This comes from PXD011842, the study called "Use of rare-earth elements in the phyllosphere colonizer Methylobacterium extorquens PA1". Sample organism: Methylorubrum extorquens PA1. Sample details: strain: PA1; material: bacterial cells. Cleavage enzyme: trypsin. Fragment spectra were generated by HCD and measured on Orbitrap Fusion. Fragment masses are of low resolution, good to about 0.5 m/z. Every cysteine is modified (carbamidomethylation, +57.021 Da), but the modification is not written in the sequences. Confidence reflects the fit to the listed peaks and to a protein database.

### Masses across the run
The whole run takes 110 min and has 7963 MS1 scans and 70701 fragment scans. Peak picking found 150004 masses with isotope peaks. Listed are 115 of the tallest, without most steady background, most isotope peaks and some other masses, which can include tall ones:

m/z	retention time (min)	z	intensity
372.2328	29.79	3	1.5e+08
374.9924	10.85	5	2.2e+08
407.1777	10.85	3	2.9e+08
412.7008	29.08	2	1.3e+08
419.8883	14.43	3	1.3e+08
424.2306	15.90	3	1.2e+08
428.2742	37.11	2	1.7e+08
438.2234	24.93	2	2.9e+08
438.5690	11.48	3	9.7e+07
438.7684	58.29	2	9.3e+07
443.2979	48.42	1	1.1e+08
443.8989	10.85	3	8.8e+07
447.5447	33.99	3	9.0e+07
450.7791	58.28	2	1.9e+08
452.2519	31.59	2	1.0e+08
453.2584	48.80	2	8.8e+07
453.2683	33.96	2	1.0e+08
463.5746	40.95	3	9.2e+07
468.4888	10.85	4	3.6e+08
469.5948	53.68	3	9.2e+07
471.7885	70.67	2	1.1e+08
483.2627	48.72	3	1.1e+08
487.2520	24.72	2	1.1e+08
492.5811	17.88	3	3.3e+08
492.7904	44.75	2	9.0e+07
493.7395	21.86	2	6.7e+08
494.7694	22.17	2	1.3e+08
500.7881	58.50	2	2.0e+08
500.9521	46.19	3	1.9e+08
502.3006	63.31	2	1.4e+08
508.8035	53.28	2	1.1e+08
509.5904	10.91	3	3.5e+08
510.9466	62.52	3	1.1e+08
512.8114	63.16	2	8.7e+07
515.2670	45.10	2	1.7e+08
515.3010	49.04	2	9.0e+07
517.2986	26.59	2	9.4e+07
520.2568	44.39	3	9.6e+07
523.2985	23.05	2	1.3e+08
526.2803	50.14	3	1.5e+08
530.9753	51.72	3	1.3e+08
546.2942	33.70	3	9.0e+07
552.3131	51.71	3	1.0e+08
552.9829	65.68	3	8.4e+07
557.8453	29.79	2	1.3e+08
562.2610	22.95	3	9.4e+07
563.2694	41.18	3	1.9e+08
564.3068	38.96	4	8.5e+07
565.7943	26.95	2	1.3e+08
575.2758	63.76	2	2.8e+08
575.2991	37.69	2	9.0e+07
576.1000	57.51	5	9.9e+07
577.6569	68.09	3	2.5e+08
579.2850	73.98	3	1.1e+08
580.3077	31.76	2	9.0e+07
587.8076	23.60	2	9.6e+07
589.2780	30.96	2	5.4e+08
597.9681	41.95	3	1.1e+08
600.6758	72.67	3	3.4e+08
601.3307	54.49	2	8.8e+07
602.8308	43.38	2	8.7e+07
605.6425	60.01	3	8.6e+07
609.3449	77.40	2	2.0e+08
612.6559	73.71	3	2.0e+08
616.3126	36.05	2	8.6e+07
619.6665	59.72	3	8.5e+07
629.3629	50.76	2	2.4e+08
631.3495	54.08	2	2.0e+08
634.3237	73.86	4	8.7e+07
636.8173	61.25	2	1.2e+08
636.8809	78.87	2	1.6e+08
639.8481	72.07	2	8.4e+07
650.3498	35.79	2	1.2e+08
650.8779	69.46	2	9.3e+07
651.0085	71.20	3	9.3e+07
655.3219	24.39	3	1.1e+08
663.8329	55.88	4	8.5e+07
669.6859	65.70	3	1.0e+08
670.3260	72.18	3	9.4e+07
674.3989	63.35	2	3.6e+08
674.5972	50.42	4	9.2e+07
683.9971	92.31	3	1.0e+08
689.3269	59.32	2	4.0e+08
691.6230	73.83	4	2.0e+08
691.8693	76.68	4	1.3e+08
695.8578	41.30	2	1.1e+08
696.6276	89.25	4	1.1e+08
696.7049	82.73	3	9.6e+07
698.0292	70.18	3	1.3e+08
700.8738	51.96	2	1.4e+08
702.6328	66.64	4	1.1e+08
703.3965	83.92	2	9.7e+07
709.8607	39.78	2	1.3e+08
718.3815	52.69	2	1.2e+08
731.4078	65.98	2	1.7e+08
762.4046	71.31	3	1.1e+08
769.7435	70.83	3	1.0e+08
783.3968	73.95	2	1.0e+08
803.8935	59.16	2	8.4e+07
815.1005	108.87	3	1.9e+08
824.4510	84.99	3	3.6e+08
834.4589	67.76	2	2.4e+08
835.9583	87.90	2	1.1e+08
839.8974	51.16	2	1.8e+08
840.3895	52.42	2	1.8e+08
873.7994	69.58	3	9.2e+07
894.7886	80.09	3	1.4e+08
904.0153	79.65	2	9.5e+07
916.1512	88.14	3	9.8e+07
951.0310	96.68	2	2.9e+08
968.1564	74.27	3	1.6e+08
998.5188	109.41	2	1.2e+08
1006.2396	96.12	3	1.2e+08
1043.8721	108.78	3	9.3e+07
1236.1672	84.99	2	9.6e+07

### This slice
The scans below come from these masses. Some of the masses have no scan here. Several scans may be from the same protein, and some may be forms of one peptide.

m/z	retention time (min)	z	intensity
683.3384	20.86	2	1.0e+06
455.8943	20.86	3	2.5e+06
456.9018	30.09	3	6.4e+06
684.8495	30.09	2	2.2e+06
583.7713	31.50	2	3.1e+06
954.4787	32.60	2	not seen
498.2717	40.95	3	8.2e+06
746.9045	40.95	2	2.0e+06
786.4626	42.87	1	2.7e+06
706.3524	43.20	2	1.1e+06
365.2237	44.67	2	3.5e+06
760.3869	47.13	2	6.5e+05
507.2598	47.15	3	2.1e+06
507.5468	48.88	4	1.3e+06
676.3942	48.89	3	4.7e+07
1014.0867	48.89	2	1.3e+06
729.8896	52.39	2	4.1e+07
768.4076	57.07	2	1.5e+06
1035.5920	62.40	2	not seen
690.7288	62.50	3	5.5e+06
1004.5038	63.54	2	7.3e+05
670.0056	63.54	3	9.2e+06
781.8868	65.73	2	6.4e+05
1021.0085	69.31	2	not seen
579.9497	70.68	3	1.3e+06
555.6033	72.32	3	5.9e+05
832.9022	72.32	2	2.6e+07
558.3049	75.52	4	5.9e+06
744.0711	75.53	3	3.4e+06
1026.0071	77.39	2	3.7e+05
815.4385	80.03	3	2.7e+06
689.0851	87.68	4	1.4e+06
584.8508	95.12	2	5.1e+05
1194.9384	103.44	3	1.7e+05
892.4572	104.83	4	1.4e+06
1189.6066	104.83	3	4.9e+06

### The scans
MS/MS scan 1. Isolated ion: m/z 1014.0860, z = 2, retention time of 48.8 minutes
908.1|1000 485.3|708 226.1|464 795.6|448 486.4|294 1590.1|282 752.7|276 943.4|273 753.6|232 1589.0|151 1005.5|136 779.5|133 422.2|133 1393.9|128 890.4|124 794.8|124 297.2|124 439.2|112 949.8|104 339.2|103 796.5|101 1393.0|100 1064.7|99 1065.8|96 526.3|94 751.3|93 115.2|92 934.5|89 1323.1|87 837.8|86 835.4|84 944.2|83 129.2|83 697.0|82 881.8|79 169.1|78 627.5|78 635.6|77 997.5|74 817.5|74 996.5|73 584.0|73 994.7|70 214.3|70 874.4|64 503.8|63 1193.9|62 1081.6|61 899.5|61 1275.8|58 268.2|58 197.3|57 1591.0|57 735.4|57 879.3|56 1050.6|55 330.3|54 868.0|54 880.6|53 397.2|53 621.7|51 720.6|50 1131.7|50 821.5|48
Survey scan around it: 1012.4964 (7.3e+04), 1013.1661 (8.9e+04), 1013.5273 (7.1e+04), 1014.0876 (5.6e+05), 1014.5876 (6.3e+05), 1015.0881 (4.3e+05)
Fragment assignments: y4 at 485.3; y7 +PAV at 752.7; y8 +Q at 880.6; y10 +AL at 1064.7; y13 +AQE at 1393.0; y13²⁺ at 697.0; y15 +PV at 1589.0; b3 +AAA at 214.3; b5 +PQ at 439.2; b13 at 1275.8; y1-H2O at 129.2; b5-NH3 at 422.2; b9-NH3 at 817.5; a2 at 115.2; y4 isotope at 486.4
Top candidate: AAAPQPVAQEALQPAVPIKK, probability 0.99
From: Transcriptional regulatory protein mucR (mucR, A0A2N9AZ28, Methylorubrum extorquens)

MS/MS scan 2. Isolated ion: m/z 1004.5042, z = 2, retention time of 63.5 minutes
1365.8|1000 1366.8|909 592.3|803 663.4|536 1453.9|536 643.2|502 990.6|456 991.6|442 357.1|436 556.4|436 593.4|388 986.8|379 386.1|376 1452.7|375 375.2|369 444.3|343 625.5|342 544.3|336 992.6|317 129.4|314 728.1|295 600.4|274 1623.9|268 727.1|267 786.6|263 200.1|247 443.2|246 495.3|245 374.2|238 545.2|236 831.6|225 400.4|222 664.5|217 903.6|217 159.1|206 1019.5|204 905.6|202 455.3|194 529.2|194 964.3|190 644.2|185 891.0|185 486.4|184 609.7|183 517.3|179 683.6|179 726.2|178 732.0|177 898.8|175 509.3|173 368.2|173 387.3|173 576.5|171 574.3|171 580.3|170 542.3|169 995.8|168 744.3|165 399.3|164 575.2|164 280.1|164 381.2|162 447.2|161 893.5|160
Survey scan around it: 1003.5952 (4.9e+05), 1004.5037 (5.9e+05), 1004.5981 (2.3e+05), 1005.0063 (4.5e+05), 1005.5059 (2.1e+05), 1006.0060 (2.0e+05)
Fragment assignments: y3 +YAK at 381.2; y4 +N at 495.3; y5 +P at 592.3; y6 +A at 663.4; y8 +MV at 893.5; y9 +P at 990.6; y12 +PDY at 1365.8; y12²⁺ at 683.6; y13 +S at 1452.7; y13²⁺ at 727.1; b2 +AK at 200.1; b3 +W at 386.1; b4 +G at 443.2; b5 +L at 556.4; y5-H2O at 574.3; b3-H2O at 368.2; p-H2O²⁺ at 995.8; imm(W) at 159.1; y5 isotope at 593.4; y6 isotope at 664.5; y12 isotope at 1366.8
Top candidate: AKWGLSPDYPMVAPNYAK, probability 0.99
From: Transcriptional regulatory protein mucR (mucR, A0A2N9AZ28, Methylorubrum extorquens)

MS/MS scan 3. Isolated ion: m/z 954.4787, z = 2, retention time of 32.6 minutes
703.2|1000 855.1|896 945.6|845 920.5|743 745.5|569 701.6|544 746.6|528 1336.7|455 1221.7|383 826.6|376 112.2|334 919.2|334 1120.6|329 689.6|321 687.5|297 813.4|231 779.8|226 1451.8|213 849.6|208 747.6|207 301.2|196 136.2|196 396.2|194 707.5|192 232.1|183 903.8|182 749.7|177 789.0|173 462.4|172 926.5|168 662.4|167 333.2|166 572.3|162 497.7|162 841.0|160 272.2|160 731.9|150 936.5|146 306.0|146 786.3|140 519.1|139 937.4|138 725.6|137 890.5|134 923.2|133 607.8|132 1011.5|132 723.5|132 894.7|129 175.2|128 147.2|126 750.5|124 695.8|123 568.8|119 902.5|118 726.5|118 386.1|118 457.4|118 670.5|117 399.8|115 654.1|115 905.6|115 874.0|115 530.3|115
Fragment assignments: y1 +R at 175.2; y2 +G at 232.1; y3 +T at 333.2; y4 +E at 462.4; y6 +KV at 689.6; y7 +C at 849.6; y8 +A at 920.5; y10 +SI at 1120.6; y11 +T at 1221.7; y12 +D at 1336.7; y13 +D at 1451.8; y15²⁺ +SL at 826.6; y16²⁺ +G at 855.1; y17²⁺ +K at 919.2; b5 at 457.4; b6 +D at 572.3; b7 +D at 687.5; y8-H2O at 902.5; b7-NH3 at 670.5; p-H2O²⁺ at 945.6
Top candidate: AKGSLDDTSIACKVETGR, probability 0.99
From: OsmC family protein (BK022_15310, A0A1S1NZ19, Methylorubrum extorquens)

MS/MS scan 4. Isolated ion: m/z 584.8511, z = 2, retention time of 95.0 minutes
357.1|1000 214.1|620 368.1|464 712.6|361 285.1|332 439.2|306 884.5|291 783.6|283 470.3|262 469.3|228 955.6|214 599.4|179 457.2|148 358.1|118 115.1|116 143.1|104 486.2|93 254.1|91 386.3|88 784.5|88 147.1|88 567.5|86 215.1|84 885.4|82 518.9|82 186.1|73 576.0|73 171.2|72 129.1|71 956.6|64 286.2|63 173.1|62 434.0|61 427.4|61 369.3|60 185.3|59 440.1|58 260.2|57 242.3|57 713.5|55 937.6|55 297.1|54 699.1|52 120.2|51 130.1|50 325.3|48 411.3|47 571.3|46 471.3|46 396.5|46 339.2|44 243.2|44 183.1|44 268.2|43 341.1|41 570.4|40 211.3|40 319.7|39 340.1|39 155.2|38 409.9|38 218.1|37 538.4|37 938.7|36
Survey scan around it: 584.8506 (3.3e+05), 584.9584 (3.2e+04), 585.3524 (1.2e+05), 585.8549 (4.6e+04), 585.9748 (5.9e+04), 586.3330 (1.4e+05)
Fragment assignments: y1 +K at 147.1; y2 +L at 260.2; y3 +P at 357.1; y4 +I at 470.3; y5 +E at 599.4; y6 +L at 712.6; y7 +A at 783.6; y8 +T at 884.5; y9 +A at 955.6; b1 +(+43.01)-A at 115.1; b2 +V at 214.1; b3 +A at 285.1; b4 +T at 386.3; b5 +A at 457.2; b6 +L at 570.4; y1-H2O at 129.1; y2-H2O at 242.3; y3-H2O at 339.2; y9-H2O at 937.6; y9-H2O²⁺ at 469.3; y10-H2O²⁺ at 518.9; b4-H2O at 368.1; b5-H2O at 439.2; a2 at 186.1; y3 isotope at 358.1; b5-H2O isotope at 440.1; y4 isotope at 471.3; y6 isotope at 713.5; y7 isotope at 784.5; y8 isotope at 885.4; y9-H2O isotope at 938.7; y9 isotope at 956.6
Top candidate: (+43.01)-AVATALEIPLK, probability 0.85
From: OsmC family protein (BK022_15310, A0A1S1NZ19, Methylorubrum extorquens)

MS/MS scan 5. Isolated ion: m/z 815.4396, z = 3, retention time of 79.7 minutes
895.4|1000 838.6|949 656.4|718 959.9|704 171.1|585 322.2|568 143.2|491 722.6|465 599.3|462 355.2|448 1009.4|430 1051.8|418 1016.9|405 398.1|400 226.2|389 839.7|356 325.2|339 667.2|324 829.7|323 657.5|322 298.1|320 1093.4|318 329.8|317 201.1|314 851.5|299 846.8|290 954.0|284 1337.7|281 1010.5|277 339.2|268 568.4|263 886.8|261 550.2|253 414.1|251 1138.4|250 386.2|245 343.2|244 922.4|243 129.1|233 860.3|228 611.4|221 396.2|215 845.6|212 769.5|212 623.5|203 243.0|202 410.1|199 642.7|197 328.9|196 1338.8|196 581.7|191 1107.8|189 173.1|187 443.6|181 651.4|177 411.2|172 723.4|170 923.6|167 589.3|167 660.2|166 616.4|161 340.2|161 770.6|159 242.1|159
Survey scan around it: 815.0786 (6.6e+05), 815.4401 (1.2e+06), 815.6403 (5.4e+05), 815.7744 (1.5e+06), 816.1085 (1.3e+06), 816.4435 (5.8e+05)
Fragment assignments: y2 +FR at 322.2; y4 +LD at 550.2; y6 +GD at 722.6; y7 +E at 851.5; y8 +A at 922.4; y9 +S at 1009.4; y13 at 1337.7; y16²⁺ +PLK at 838.6; y17²⁺ +I at 895.4; y18²⁺ +E at 959.9; y20²⁺ +AL at 1051.8; b2 +AV at 171.1; b3 +A at 242.1; b4 +T at 343.2; b7 +ALE at 656.4; b7²⁺ at 328.9; b8 +I at 769.5; b11 +PLK at 1107.8; b4-H2O at 325.2; b5-H2O at 396.2; a2 at 143.2; a5 at 386.2; b7 isotope at 657.5; y6 isotope at 723.4; y8 isotope at 923.6; y9 isotope at 1010.5; y13 isotope at 1338.8
Top candidate: AVATALEIPLKAGTVSAEGDLDFR, probability 0.99
From: OsmC family protein (BK022_15310, A0A1S1NZ19, Methylorubrum extorquens)

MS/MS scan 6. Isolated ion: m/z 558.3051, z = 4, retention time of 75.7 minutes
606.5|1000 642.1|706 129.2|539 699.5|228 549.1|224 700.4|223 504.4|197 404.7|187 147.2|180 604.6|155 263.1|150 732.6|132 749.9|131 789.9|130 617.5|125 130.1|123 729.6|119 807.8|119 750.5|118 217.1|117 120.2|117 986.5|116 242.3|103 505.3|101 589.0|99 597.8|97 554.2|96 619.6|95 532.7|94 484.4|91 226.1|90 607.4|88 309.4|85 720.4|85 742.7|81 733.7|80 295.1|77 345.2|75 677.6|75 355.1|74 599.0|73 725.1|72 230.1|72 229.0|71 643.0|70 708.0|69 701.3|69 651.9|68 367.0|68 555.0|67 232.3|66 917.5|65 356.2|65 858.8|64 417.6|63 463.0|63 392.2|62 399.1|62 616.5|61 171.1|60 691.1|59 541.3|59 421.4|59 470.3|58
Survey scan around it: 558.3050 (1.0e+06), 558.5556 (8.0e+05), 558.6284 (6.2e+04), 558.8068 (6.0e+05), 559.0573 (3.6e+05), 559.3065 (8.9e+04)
Fragment assignments: y1 +K at 147.2; y5 at 616.5; y6 +L at 729.6; y10²⁺ at 606.5; y10³⁺ at 404.7; y11²⁺ +A at 642.1; y12²⁺ +D at 699.5; y13²⁺ +T at 749.9; b2 +LK at 242.3; b4 +FD at 504.4; b5 +L at 617.5; b5²⁺ at 309.4; b6 +D at 732.6; y1-H2O at 129.2; y4-NH3 at 484.4; b13-H2O²⁺ at 742.7; y14²⁺ or b14²⁺ at 807.8; p-H2O⁴⁺ at 554.2; imm(F) at 120.2; b6 isotope at 733.7
Top candidate: LKFDLDTDAPQEKLDQLLK, probability 0.99
From: OsmC family protein (BK022_15310, A0A1S1NZ19, Methylorubrum extorquens)

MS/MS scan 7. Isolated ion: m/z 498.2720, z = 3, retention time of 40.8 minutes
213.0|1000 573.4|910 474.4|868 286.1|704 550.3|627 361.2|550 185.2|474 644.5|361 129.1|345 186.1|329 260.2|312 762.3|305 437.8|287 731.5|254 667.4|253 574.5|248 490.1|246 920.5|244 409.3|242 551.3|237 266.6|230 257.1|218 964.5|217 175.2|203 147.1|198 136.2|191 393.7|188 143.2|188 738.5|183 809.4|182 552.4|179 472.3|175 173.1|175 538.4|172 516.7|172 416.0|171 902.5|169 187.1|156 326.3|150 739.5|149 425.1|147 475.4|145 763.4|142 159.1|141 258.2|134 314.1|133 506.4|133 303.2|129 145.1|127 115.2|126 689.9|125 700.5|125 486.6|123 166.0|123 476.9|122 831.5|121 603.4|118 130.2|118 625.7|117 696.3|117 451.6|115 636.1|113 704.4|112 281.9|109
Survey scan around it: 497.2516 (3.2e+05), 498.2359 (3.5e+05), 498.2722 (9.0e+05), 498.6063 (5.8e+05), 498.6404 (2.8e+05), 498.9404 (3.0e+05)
Fragment assignments: y1 +K at 147.1; y2 +L at 260.2; y3 +T at 361.2; y4 +I at 474.4; y5 +V at 573.4; y6 +A at 644.5; y7 +S at 731.5; y9²⁺ +PD at 472.3; b4 at 550.3; b6 +PD at 762.3; b8 +SA at 920.5; y1-H2O at 129.1; b2-NH3 at 303.2; b8-H2O at 902.5; y4 isotope at 475.4; b4 isotope at 551.3; y5 isotope at 574.5; b6 isotope at 763.4
Top candidate: YRETPDSAVITLK, probability 0.99
From: OsmC family protein (BK022_15310, A0A1S1NZ19, Methylorubrum extorquens)

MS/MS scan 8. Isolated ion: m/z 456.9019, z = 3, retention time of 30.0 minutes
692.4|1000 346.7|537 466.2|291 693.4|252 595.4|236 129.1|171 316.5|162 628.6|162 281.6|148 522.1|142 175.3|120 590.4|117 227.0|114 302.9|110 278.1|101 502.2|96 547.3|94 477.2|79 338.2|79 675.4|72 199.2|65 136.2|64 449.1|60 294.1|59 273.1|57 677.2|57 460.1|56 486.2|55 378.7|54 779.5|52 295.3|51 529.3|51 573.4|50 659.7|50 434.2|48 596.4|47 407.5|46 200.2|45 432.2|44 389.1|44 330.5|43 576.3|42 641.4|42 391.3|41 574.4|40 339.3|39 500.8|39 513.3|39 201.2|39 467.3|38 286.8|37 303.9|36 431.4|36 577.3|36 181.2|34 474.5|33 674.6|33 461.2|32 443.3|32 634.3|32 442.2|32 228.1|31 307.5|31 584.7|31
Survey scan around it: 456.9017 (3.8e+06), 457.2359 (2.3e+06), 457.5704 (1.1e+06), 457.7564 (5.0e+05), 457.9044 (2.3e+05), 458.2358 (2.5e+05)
Fragment assignments: y1 +R at 175.3; y2 +Y at 338.2; y3 +Q at 466.2; y4 +E at 595.4; y5 +P at 692.4; y5²⁺ at 346.7; y6 +S at 779.5; b4 at 477.2; b5 +L at 590.4; y3 isotope at 467.3; y4 isotope at 596.4; y5 isotope at 693.4
Top candidate: AKYNLSPEQYR, probability 0.99
From: Transcriptional regulatory protein mucR (mucR, A0A2N9AZ28, Methylorubrum extorquens)

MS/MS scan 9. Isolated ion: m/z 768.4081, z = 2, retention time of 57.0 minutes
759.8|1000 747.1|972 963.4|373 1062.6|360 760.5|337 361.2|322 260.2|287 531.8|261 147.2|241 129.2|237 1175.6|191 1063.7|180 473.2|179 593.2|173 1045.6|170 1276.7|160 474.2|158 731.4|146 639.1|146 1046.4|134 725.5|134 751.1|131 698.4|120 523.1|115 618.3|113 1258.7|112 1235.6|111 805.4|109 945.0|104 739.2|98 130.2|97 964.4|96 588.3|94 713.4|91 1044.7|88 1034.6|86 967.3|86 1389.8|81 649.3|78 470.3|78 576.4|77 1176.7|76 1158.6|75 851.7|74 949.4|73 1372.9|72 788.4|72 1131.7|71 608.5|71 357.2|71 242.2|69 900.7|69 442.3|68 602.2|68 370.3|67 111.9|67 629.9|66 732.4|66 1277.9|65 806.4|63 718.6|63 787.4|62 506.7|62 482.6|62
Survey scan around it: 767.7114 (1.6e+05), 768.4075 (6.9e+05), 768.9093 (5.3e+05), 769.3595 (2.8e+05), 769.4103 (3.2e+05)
Fragment assignments: y1 +K at 147.2; y2 +L at 260.2; y3 +T at 361.2; y7 at 731.4; y10 +TPD at 1044.7; b4 at 593.2; b6 +PD at 805.4; b8 +SA at 963.4; b9 +V at 1062.6; b9²⁺ at 531.8; b10 +I at 1175.6; b10²⁺ at 588.3; b11 +T at 1276.7; b11²⁺ at 639.1; b12 +L at 1389.8; y2-H2O at 242.2; y7-H2O at 713.4; y7-H2O²⁺ at 357.2; b4-NH3 at 576.4; b6-H2O at 787.4; b6-NH3 at 788.4; b9-NH3 at 1045.6; b10-NH3 at 1158.6; b11-H2O at 1258.7; p-H2O²⁺ at 759.8; y7 isotope at 732.4; b6 isotope at 806.4; b8 isotope at 964.4; b9-NH3 isotope at 1046.4; b9 isotope at 1063.7; b10 isotope at 1176.7; b11 isotope at 1277.9
Top candidate: (+43.01)-YRETPDSAVITLK, probability 0.50
From: OsmC family protein (BK022_15310, A0A1S1NZ19, Methylorubrum extorquens), if the peptide is right

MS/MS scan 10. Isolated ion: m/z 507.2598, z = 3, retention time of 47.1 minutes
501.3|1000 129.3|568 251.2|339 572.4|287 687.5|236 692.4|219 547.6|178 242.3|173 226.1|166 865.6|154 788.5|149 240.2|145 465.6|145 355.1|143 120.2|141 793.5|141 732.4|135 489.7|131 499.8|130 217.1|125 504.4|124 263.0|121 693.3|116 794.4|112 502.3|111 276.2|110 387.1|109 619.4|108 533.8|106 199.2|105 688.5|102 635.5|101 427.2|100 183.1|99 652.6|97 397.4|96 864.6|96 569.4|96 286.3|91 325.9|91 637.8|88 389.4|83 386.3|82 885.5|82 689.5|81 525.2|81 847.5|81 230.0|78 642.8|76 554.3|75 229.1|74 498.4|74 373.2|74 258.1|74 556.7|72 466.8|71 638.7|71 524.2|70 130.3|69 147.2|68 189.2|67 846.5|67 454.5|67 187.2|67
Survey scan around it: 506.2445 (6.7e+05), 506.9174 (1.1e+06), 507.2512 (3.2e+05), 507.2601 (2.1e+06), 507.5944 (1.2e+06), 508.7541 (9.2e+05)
Compared with scan 6, the neutral mass is about 710.43 Da lighter. Shared peaks include scan 6's b2, b4, b6 and y1. Moved by the same mass, divided by the ion's charge: scan 6's y10²⁺ to 251.2 (y4²⁺ here).
Fragment assignments: y1 +K at 147.2; y2 +E at 276.2; y4 +PQ at 501.3; y4²⁺ at 251.2; y5 +A at 572.4; y7 +TD at 788.5; b2 +LK at 242.3; b3 +F at 389.4; b4 +D at 504.4; b6 +LD at 732.4; y1-H2O at 129.3; y5-H2O at 554.3; b12²⁺ or y6 at 687.5; imm(F) at 120.2; y4 isotope at 502.3
Top candidate: LKFDLDTDAPQEK, probability 0.99
From: OsmC family protein (BK022_15310, A0A1S1NZ19, Methylorubrum extorquens)

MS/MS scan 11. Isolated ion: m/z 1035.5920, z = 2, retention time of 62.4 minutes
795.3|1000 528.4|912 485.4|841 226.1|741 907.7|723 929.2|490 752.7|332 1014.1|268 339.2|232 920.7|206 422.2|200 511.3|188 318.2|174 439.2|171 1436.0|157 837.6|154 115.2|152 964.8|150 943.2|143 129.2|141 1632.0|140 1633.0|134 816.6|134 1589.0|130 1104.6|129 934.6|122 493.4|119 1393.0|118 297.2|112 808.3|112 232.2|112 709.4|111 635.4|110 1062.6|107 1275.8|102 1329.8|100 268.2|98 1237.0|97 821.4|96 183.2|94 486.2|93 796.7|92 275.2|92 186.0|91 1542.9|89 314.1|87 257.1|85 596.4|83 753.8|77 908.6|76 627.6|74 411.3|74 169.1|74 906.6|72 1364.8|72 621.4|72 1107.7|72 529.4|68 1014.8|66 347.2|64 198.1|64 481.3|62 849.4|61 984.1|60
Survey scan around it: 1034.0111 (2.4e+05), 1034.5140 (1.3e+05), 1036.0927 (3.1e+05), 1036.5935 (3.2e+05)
Relative to scan 1, this peptide measures about 43.01 Da heavier. The peaks in common include scan 1's b5 and b13. Moved by the same mass: that scan's y4 to 528.4, y10 to 1107.7, y13 to 1436.0, y15 to 1632.0.
Fragment assignments: y2 +K(+43.01)K at 318.2; y4 +PI at 528.4; y5 +V at 627.6; y10 at 1107.7; y12 +QE at 1364.8; y13 +A at 1436.0; y15 +PV at 1632.0; y15²⁺ at 816.6; y17²⁺ +PQ at 929.2; y18²⁺ +A at 964.8; b5 at 439.2; b7 +PV at 635.4; b13 at 1275.8; b16 +PAV at 1542.9; y1-H2O at 129.2; y4-NH3 at 511.3; y8-NH3 at 906.6; b5-NH3 at 422.2; a2 at 115.2; a3 at 186.0; a5 at 411.3; y4 isotope at 529.4; y15 isotope at 1633.0
Top candidate: AAAPQPVAQEALQPAVPIK(+43.01)K, probability 0.55; alternatively AAAPQPVAQEALQPAVPIKK(+43.01), probability 0.05
The fragments leave the site open.
From: Transcriptional regulatory protein mucR (mucR, A0A2N9AZ28, Methylorubrum extorquens), if the peptide is right

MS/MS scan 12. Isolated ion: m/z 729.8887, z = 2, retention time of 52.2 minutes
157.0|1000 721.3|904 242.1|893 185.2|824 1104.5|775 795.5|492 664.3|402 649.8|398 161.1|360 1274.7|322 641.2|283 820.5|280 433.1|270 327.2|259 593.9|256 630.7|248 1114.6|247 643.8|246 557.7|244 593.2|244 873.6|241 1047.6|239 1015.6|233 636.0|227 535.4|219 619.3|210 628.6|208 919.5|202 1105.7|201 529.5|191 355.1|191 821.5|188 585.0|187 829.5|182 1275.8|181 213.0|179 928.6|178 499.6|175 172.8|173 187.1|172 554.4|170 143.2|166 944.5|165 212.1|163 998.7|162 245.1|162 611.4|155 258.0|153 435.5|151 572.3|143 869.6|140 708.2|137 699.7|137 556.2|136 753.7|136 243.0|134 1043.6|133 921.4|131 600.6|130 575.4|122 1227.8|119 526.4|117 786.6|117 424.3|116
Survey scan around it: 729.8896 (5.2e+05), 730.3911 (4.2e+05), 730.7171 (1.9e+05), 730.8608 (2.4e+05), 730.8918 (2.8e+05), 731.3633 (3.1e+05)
Fragment assignments: y2 +AA at 161.1; y7 at 664.3; y8 +R at 820.5; y9 +V at 919.5; y10 +Q at 1047.6; y11 +G at 1104.5; y13 +GL at 1274.7; b2 +AI at 185.2; b3 +G at 242.1; b4 +L at 355.1; b8 at 795.5; b12 at 1227.8; b13²⁺ +A at 649.8; a2 at 157.0; a4 at 327.2; a7 at 611.4; p-H2O²⁺ at 721.3; y8 isotope at 821.5; y11 isotope at 1105.7; y13 isotope at 1275.8
Top candidate: AIGLGQVRPGYDAAA, probability 0.99
From: Transcriptional regulatory protein mucR (mucR, A0A2N9AZ28, Methylorubrum extorquens)

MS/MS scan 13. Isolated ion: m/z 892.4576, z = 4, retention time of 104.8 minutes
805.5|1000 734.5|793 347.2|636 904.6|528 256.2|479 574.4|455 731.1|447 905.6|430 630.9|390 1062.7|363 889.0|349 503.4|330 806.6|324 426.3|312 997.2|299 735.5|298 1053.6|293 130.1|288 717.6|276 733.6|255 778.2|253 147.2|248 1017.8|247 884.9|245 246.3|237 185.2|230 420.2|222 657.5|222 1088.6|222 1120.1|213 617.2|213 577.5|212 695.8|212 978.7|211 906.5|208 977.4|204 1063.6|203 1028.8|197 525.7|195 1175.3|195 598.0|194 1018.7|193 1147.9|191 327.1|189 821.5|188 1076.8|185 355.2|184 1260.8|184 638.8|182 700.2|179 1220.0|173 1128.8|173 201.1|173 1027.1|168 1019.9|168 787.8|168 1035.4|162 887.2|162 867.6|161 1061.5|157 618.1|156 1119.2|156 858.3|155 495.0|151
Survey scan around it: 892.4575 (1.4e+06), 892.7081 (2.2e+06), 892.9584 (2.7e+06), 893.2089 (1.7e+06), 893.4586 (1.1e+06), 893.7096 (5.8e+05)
Fragment assignments: y1 +K at 147.2; y2 +V at 246.3; y3 +T at 347.2; y5 +GV at 503.4; y6 +A at 574.4; y7 +C at 734.5; y8 +A at 805.5; y9 +V at 904.6; y10 +L at 1017.8; y11 +A at 1088.6; b2 +AL at 185.2; b3 +A at 256.2; b4 +V at 355.2; b5 +A at 426.3; b8 +GLH at 733.6; b15 at 1260.8; b15²⁺ at 630.9; b17²⁺ +AE at 731.1; b18²⁺ +L at 787.8; b19²⁺ +C at 867.6; b22²⁺ +SGD at 997.2; b23²⁺ +M at 1062.7; y1-NH3 at 130.1; y7 isotope at 735.5; y8 isotope at 806.6; y10 isotope at 1018.7
Top candidate: ALAVAGLHPATGGSGAELCSGDMLLEALVACAGVTVK, probability 0.99
From: OsmC family protein (BK022_15310, A0A1S1NZ19, Methylorubrum extorquens)

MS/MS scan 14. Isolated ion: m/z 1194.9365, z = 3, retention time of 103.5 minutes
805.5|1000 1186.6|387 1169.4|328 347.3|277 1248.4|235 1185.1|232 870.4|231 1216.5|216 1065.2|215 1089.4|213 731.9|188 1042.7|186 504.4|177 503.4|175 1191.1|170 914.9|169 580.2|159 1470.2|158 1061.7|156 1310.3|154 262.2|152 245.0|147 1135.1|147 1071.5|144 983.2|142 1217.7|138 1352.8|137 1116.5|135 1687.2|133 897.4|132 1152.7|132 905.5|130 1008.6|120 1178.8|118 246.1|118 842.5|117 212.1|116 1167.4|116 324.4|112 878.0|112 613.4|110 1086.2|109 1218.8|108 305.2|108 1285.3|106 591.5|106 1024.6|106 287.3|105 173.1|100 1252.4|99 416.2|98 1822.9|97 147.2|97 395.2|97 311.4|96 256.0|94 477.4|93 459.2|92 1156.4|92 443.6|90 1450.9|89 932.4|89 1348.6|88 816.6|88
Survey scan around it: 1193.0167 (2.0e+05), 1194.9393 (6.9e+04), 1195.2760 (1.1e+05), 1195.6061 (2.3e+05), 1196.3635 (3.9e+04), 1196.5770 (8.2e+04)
Against scan 13, this peptide measures about 15.99 Da heavier. The peaks in common include scan 13's b3, y1, y3, y5 and y8.
Fragment assignments: y1 +K at 147.2; y3 +TV at 347.3; y5 +GV at 503.4; y8 +ACA at 805.5; b3 +ALA at 256.0; b9²⁺ at 416.2; b13 at 1116.5; b26²⁺ at 1248.4; b23-H2O²⁺ at 1061.7
Top candidate: ALAVAGLHPATGGSGAELCSGDM(+15.99)LLEALVACAGVTVK, probability 0.90
From: OsmC family protein (BK022_15310, A0A1S1NZ19, Methylorubrum extorquens)

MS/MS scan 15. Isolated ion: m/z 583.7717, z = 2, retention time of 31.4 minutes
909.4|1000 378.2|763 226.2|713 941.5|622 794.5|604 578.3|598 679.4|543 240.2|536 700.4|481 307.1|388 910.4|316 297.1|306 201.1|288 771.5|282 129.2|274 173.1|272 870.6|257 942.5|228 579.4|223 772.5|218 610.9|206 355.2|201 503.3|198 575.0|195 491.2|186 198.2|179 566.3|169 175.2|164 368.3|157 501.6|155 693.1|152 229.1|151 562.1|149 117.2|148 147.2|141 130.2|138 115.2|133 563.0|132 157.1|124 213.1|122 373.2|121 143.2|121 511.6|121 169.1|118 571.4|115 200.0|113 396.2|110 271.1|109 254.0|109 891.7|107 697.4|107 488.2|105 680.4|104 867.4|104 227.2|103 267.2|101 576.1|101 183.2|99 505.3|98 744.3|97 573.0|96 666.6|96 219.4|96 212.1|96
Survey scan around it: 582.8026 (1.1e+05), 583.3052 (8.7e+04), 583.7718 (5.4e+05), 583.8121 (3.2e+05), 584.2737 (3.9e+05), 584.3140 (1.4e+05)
Fragment assignments: y1 +K at 147.2; y2 +C at 307.1; y3 +A at 378.2; y4 +I at 491.2; y5 +S at 578.3; y6 +T at 679.4; y7 +D at 794.5; y8 +D at 909.4; b4 at 373.2; b5 +D at 488.2; y1-H2O at 129.2; b3-H2O at 240.2; b4-H2O at 355.2; p-H2O²⁺ at 575.0; y5 isotope at 579.4; y6 isotope at 680.4; y8 isotope at 910.4
Top candidate: GSLDDTSIACK, probability 0.99
From: OsmC family protein (BK022_15310, A0A1S1NZ19, Methylorubrum extorquens)

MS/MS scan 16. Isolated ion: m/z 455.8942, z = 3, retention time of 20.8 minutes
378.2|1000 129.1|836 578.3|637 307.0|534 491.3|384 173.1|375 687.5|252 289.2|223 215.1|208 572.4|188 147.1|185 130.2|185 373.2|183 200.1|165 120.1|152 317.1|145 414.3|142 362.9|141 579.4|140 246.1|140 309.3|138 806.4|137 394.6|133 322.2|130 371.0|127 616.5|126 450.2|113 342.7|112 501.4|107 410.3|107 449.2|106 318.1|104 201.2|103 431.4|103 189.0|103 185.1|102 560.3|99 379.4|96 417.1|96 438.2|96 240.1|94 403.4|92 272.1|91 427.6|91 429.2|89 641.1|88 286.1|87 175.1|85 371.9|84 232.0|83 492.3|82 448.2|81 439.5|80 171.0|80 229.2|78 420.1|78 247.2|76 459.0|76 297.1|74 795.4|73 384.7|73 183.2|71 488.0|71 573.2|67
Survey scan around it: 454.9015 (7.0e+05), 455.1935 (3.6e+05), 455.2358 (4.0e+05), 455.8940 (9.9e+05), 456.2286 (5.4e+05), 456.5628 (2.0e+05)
Relative to scan 15, the neutral mass is about 199.13 Da heavier. Recurring here: scan 15's y1, y2, y3, y4 and y5. Shifted by that mass: scan 15's b4 to 572.4 (b6 here).
Fragment assignments: y1 +K at 147.1; y2 +C at 307.0; y3 +A at 378.2; y4 +I at 491.3; y4²⁺ at 246.1; y5 +S at 578.3; b2 +AK at 200.1; b6 at 572.4; b9²⁺ +DTS at 438.2; y5-H2O at 560.3; b2-NH3 at 183.2; b3-NH3 at 240.1; y1-H2O or b3²⁺ at 129.1; p-H2O³⁺ at 450.2; y4 isotope at 492.3; b6 isotope at 573.2; y5 isotope at 579.4
Top candidate: AKGSLDDTSIACK, probability 0.99
From: OsmC family protein (BK022_15310, A0A1S1NZ19, Methylorubrum extorquens)

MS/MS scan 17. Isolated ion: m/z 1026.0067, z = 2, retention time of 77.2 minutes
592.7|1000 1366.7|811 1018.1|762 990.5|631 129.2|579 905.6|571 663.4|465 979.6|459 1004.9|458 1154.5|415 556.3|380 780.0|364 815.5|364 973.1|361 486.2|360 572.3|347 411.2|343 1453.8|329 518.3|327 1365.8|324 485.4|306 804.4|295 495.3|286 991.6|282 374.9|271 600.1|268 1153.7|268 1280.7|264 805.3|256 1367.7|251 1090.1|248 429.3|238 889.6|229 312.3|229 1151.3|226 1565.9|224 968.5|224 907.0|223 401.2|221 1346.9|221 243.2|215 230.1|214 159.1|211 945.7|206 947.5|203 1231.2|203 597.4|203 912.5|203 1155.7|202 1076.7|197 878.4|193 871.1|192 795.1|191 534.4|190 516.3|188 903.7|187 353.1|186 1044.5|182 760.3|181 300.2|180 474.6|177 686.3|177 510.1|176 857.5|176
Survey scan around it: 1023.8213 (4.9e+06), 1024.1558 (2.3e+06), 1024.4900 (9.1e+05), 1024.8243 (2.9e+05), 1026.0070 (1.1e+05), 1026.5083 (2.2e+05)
Compared with scan 2, this peptide measures about 43.00 Da heavier. The peaks in common include that scan's y4, y6, y9 and y12. Shifted by that mass: scan 2's b2 to 243.2, b3 to 429.3, b4 to 486.2.
Fragment assignments: y4 at 495.3; y6 +AP at 663.4; y9 +PMV at 990.5; y10 +Y at 1153.7; y12 +PD at 1365.8; y14 +LS at 1565.9; b2 +AK(+43.01) at 243.2; b3 +W at 429.3; b4 +G at 486.2; b6 +LS at 686.3; y1-H2O at 129.2; b3-H2O at 411.2; b9-NH3 at 1044.5; a3 at 401.2; imm(W) at 159.1; y9 isotope at 991.6
Top candidate: AK(+43.01)WGLSPDYPMVAPNYAK, probability 0.70; alternatively (+43.01)-AKWGLSPDYPMVAPNYAK, probability 0.15
The fragments leave the site open.
From: Transcriptional regulatory protein mucR (mucR, A0A2N9AZ28, Methylorubrum extorquens)

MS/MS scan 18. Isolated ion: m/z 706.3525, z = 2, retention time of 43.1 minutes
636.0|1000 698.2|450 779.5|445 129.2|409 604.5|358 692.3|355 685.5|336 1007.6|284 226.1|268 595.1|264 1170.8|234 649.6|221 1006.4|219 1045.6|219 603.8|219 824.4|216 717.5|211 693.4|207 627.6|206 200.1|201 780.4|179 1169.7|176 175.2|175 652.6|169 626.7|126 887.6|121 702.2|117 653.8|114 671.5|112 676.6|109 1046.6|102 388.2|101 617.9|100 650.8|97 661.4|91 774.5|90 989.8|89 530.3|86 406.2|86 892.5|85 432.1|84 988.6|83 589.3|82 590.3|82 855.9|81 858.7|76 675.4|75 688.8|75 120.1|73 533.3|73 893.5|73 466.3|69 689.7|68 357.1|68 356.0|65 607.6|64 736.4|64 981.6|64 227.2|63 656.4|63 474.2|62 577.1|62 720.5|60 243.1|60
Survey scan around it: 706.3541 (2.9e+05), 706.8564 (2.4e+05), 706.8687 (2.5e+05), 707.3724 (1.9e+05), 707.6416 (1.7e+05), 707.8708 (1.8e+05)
Against scan 8, the neutral mass is about 43.01 Da heavier. The peaks in common include that scan's y1, y3, y4, y5 and y6.
Fragment assignments: y1 +R at 175.2; y3 +QY at 466.3; y4 +E at 595.1; y5 +P at 692.3; y6 +S at 779.5; y7 +L at 892.5; y8 +N at 1006.4; y9 +Y at 1169.7; y10²⁺ +K at 649.6; b2 +(+43.01)-AK at 243.1; b3 +Y at 406.2; b6 +NLS at 720.5; y5-NH3 at 675.4; y8-H2O at 988.6; b2-NH3 at 226.1; b3-H2O at 388.2; p-NH3²⁺ at 698.2; y5 isotope at 693.4; y6 isotope at 780.4
Top candidate: (+43.01)-AKYNLSPEQYR, probability 0.80
From: Transcriptional regulatory protein mucR (mucR, A0A2N9AZ28, Methylorubrum extorquens), if the peptide is right

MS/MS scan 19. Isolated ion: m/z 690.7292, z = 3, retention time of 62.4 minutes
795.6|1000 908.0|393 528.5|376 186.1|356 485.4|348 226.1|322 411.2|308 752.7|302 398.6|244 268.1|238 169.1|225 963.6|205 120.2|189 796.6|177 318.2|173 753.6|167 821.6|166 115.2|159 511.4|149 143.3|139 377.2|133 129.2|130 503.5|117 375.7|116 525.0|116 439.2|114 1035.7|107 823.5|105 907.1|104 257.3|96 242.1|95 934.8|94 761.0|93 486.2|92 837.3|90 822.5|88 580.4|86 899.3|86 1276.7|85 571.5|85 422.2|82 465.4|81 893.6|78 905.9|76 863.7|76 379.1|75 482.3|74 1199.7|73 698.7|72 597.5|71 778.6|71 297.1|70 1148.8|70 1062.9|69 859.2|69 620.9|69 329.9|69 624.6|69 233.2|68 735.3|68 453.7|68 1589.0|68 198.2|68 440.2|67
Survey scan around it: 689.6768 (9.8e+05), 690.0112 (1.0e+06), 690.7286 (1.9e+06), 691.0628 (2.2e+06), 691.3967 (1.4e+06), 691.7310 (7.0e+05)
Fragment assignments: y2 +K(+43.01)K at 318.2; y4 +PI at 528.5; y6 +AV at 698.7; y7 +P at 795.6; y7²⁺ at 398.6; b2 +AA at 143.3; b5 +APQ at 439.2; b10 at 963.6; b10²⁺ at 482.3; y1-H2O at 129.2; y4-NH3 at 511.4; y7-NH3 at 778.6; b5-NH3 at 422.2; a2 at 115.2; a3 at 186.1; y7 isotope at 796.6
Top candidate: AAAPQPVAQEALQPAVPIK(+43.01)K, probability 0.35
From: Transcriptional regulatory protein mucR (mucR, A0A2N9AZ28, Methylorubrum extorquens), if the peptide is right

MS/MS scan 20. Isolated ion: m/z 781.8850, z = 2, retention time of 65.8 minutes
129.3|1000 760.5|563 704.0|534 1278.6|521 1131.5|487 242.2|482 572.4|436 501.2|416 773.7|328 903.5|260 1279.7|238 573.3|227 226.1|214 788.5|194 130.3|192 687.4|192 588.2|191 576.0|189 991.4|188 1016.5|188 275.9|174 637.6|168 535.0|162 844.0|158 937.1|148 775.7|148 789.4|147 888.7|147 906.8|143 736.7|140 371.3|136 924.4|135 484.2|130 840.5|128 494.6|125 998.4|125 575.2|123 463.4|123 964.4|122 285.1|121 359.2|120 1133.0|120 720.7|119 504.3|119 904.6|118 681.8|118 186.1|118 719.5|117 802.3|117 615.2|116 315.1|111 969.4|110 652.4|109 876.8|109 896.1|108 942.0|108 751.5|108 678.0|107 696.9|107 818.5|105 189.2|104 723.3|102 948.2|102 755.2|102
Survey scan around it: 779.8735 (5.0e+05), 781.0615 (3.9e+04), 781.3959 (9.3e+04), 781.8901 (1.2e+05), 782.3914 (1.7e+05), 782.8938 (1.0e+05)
Compared with scan 10, the neutral mass is about 43.00 Da heavier. Recurring here: scan 10's y4, y5 and y7. Moved by the same mass: scan 10's b2 to 285.1.
Fragment assignments: y4 at 501.2; y5 +A at 572.4; y6 +D at 687.4; y7 +T at 788.5; y8 +D at 903.5; y9 +L at 1016.5; y10 +D at 1131.5; y11 +F at 1278.6; y12²⁺ +K at 704.0; b2 +(+43.01)-LK at 285.1; b8 at 991.4; y4-NH3 at 484.2; y9-H2O at 998.4; a1 at 129.3; y8 isotope at 904.6; y11 isotope at 1279.7
Top candidate: (+43.01)-LKFDLDTDAPQEK, probability 0.80; alternatively LK(+43.01)FDLDTDAPQEK, probability 0.10
The fragments leave the site open.
From: OsmC family protein (BK022_15310, A0A1S1NZ19, Methylorubrum extorquens)

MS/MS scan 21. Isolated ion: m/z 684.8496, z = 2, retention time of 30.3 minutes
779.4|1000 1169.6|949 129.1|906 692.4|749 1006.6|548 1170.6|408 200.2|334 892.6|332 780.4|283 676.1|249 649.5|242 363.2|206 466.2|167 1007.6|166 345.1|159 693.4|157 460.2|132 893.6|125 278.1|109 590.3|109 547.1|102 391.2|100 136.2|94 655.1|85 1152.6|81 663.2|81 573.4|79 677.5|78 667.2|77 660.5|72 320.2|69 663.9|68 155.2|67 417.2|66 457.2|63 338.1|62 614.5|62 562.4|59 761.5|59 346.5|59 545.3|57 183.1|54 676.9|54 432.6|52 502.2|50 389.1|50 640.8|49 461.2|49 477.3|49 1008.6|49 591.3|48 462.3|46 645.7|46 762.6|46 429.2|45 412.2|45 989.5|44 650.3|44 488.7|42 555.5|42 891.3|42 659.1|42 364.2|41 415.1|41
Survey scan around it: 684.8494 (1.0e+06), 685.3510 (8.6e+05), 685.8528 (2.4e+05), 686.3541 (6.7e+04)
The same neutral mass as scan 8, at another charge and at about the same time. The peaks in common include scan 8's b4, b5, y2, y3, y5 and y6.
Fragment assignments: y2 +YR at 338.1; y3 +Q at 466.2; y5 +PE at 692.4; y6 +S at 779.4; y7 +L at 892.6; y8 +N at 1006.6; y9 +Y at 1169.6; y10²⁺ +K at 649.5; b2 +AK at 200.2; b3 +Y at 363.2; b4 +N at 477.3; b5 +L at 590.3; b6 +S at 677.5; y2-H2O at 320.2; y6-H2O at 761.5; y8-NH3 at 989.5; y9-NH3 at 1152.6; b2-NH3 at 183.1; b3-H2O at 345.1; b4-NH3 at 460.2; b5-NH3 at 573.4; b6-NH3 at 660.5; a5 at 562.4; p-H2O²⁺ at 676.1; imm(Y) at 136.2; b3 isotope at 364.2; b4-NH3 isotope at 461.2; b5 isotope at 591.3; y5 isotope at 693.4; y6 isotope at 780.4; y7 isotope at 893.6; y8 isotope at 1007.6; y9 isotope at 1170.6
Top candidate: AKYNLSPEQYR, probability 0.99
From: Transcriptional regulatory protein mucR (mucR, A0A2N9AZ28, Methylorubrum extorquens)

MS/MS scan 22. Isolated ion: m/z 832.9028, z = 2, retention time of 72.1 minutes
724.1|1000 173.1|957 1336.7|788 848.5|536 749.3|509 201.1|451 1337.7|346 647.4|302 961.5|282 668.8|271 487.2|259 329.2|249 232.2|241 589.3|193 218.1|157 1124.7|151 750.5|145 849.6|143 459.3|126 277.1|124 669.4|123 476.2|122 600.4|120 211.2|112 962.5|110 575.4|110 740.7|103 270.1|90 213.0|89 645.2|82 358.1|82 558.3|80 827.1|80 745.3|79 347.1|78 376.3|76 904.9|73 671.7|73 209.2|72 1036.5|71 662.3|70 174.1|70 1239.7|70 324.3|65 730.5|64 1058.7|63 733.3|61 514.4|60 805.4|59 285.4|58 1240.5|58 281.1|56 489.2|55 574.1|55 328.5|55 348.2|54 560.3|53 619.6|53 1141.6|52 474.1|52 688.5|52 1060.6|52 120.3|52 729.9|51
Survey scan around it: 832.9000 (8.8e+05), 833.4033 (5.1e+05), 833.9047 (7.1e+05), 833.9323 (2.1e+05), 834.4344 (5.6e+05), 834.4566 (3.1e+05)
Fragment assignments: y2 +GR at 232.2; y3 +D at 347.1; y4 +E at 476.2; y5 +L at 589.3; y6 +C at 749.3; y7 +V at 848.5; y8 +L at 961.5; y9 +Y at 1124.7; y10 +D at 1239.7; y11 +P at 1336.7; y11²⁺ at 668.8; b2 +SI at 201.1; b3 +Q at 329.2; y4-NH3 at 459.3; y12-H2O²⁺ at 724.1; b9-H2O at 1058.7; a2 at 173.1; y6 isotope at 750.5; y7 isotope at 849.6; y8 isotope at 962.5; y10 isotope at 1240.5; y11 isotope at 1337.7
Top candidate: SIQPDYLVCLEDGR, probability 0.99
From: Transcriptional regulatory protein mucR (mucR, A0A2N9AZ28, Methylorubrum extorquens)

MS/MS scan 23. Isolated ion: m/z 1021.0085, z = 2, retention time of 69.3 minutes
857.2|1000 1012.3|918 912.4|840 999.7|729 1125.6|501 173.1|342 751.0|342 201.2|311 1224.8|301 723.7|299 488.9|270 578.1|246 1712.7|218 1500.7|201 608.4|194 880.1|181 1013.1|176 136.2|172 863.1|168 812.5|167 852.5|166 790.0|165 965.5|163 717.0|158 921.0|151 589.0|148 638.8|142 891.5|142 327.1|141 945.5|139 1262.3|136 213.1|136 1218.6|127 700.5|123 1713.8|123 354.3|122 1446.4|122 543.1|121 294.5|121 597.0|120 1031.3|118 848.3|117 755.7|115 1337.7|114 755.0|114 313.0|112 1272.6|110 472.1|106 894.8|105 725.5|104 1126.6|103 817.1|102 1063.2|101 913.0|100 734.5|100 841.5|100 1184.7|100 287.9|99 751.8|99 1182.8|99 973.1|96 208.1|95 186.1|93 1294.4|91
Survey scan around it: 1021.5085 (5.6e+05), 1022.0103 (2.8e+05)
Relative to scan 22, this peptide measures about 376.21 Da heavier. Shared peaks include scan 22's b2. Moved by the same mass: scan 22's y2 to 608.4 (y5 here), y4 to 852.5 (y7 here), y5 to 965.5 (y8 here), y6 to 1125.6 (y9 here), y7 to 1224.8 (y10 here).
Fragment assignments: y2 +FK at 294.5; y5 +GRT at 608.4; y7 +ED at 852.5; y8 +L at 965.5; y9 +C at 1125.6; y10 +V at 1224.8; y11 +L at 1337.7; y12 +Y at 1500.7; y12²⁺ at 751.0; y14 +PD at 1712.7; y14²⁺ at 857.2; y15²⁺ +Q at 921.0; b2 +SI at 201.2; a2 at 173.1; p-H2O²⁺ at 1012.3; imm(Y) at 136.2; y9 isotope at 1126.6; y14 isotope at 1713.8
Top candidate: SIQPDYLVCLEDGRTFK, probability 0.99
From: Transcriptional regulatory protein mucR (mucR, A0A2N9AZ28, Methylorubrum extorquens)

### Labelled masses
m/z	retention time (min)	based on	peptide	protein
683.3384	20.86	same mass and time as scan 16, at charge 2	AKGSLDDTSIACK	OsmC family protein (A0A1S1NZ19)
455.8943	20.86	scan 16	AKGSLDDTSIACK	OsmC family protein (A0A1S1NZ19)
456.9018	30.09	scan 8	AKYNLSPEQYR	mucR
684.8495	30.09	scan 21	AKYNLSPEQYR	mucR
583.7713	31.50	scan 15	GSLDDTSIACK	OsmC family protein (A0A1S1NZ19)
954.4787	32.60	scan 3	AKGSLDDTSIACKVETGR	OsmC family protein (A0A1S1NZ19)
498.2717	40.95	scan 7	YRETPDSAVITLK	OsmC family protein (A0A1S1NZ19)
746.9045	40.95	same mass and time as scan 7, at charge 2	YRETPDSAVITLK	OsmC family protein (A0A1S1NZ19)
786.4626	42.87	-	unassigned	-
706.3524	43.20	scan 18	(+43.01)-AKYNLSPEQYR (uncertain)	mucR, if the peptide is right
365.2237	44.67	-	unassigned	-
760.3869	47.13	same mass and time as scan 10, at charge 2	LKFDLDTDAPQEK	OsmC family protein (A0A1S1NZ19)
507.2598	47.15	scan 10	LKFDLDTDAPQEK	OsmC family protein (A0A1S1NZ19)
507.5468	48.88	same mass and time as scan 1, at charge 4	AAAPQPVAQEALQPAVPIKK	mucR
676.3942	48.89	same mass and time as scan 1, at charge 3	AAAPQPVAQEALQPAVPIKK	mucR
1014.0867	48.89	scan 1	AAAPQPVAQEALQPAVPIKK	mucR
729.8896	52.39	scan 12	AIGLGQVRPGYDAAA	mucR
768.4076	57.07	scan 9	(+43.01)-YRETPDSAVITLK (only a guess)	OsmC family protein (A0A1S1NZ19), if the peptide is right
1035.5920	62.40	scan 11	AAAPQPVAQEALQPAVPIK(+43.01)K (uncertain)	mucR, if the peptide is right
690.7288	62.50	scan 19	AAAPQPVAQEALQPAVPIK(+43.01)K (only a guess)	mucR, if the peptide is right
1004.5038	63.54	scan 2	AKWGLSPDYPMVAPNYAK	mucR
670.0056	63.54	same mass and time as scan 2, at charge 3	AKWGLSPDYPMVAPNYAK	mucR
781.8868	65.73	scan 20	(+43.01)-LKFDLDTDAPQEK (site uncertain)	OsmC family protein (A0A1S1NZ19)
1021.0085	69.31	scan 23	SIQPDYLVCLEDGRTFK	mucR
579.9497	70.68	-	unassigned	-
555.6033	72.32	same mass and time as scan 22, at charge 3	SIQPDYLVCLEDGR	mucR
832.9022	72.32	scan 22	SIQPDYLVCLEDGR	mucR
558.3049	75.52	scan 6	LKFDLDTDAPQEKLDQLLK	OsmC family protein (A0A1S1NZ19)
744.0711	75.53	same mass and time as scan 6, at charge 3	LKFDLDTDAPQEKLDQLLK	OsmC family protein (A0A1S1NZ19)
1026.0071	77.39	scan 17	AK(+43.01)WGLSPDYPMVAPNYAK (site uncertain)	mucR
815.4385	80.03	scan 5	AVATALEIPLKAGTVSAEGDLDFR	OsmC family protein (A0A1S1NZ19)
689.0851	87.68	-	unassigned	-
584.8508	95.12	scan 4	(+43.01)-AVATALEIPLK	OsmC family protein (A0A1S1NZ19)
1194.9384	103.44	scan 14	ALAVAGLHPATGGSGAELCSGDM(+15.99)LLEALVACAGVTVK	OsmC family protein (A0A1S1NZ19)
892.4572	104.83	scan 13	ALAVAGLHPATGGSGAELCSGDMLLEALVACAGVTVK	OsmC family protein (A0A1S1NZ19)
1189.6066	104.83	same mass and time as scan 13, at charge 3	ALAVAGLHPATGGSGAELCSGDMLLEALVACAGVTVK	OsmC family protein (A0A1S1NZ19)

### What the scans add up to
- Scans 1, 2, 8, 12, 17, 21, 22 and 23: 6 peptides of Transcriptional regulatory protein mucR (mucR, A0A2N9AZ28, Methylorubrum extorquens). These scans cover residues 60-96, 104-132 and 140-154 of its 154 residues. Scans 11, 18 and 19 may belong here too.
- Scans 3, 4, 5, 6, 7, 10, 13, 14, 15, 16 and 20: 9 peptides of OsmC family protein (BK022_15310, A0A1S1NZ19, Methylorubrum extorquens). These scans cover residues 17-108 and 126-144 of its 169 residues. Scan 9 may belong here too.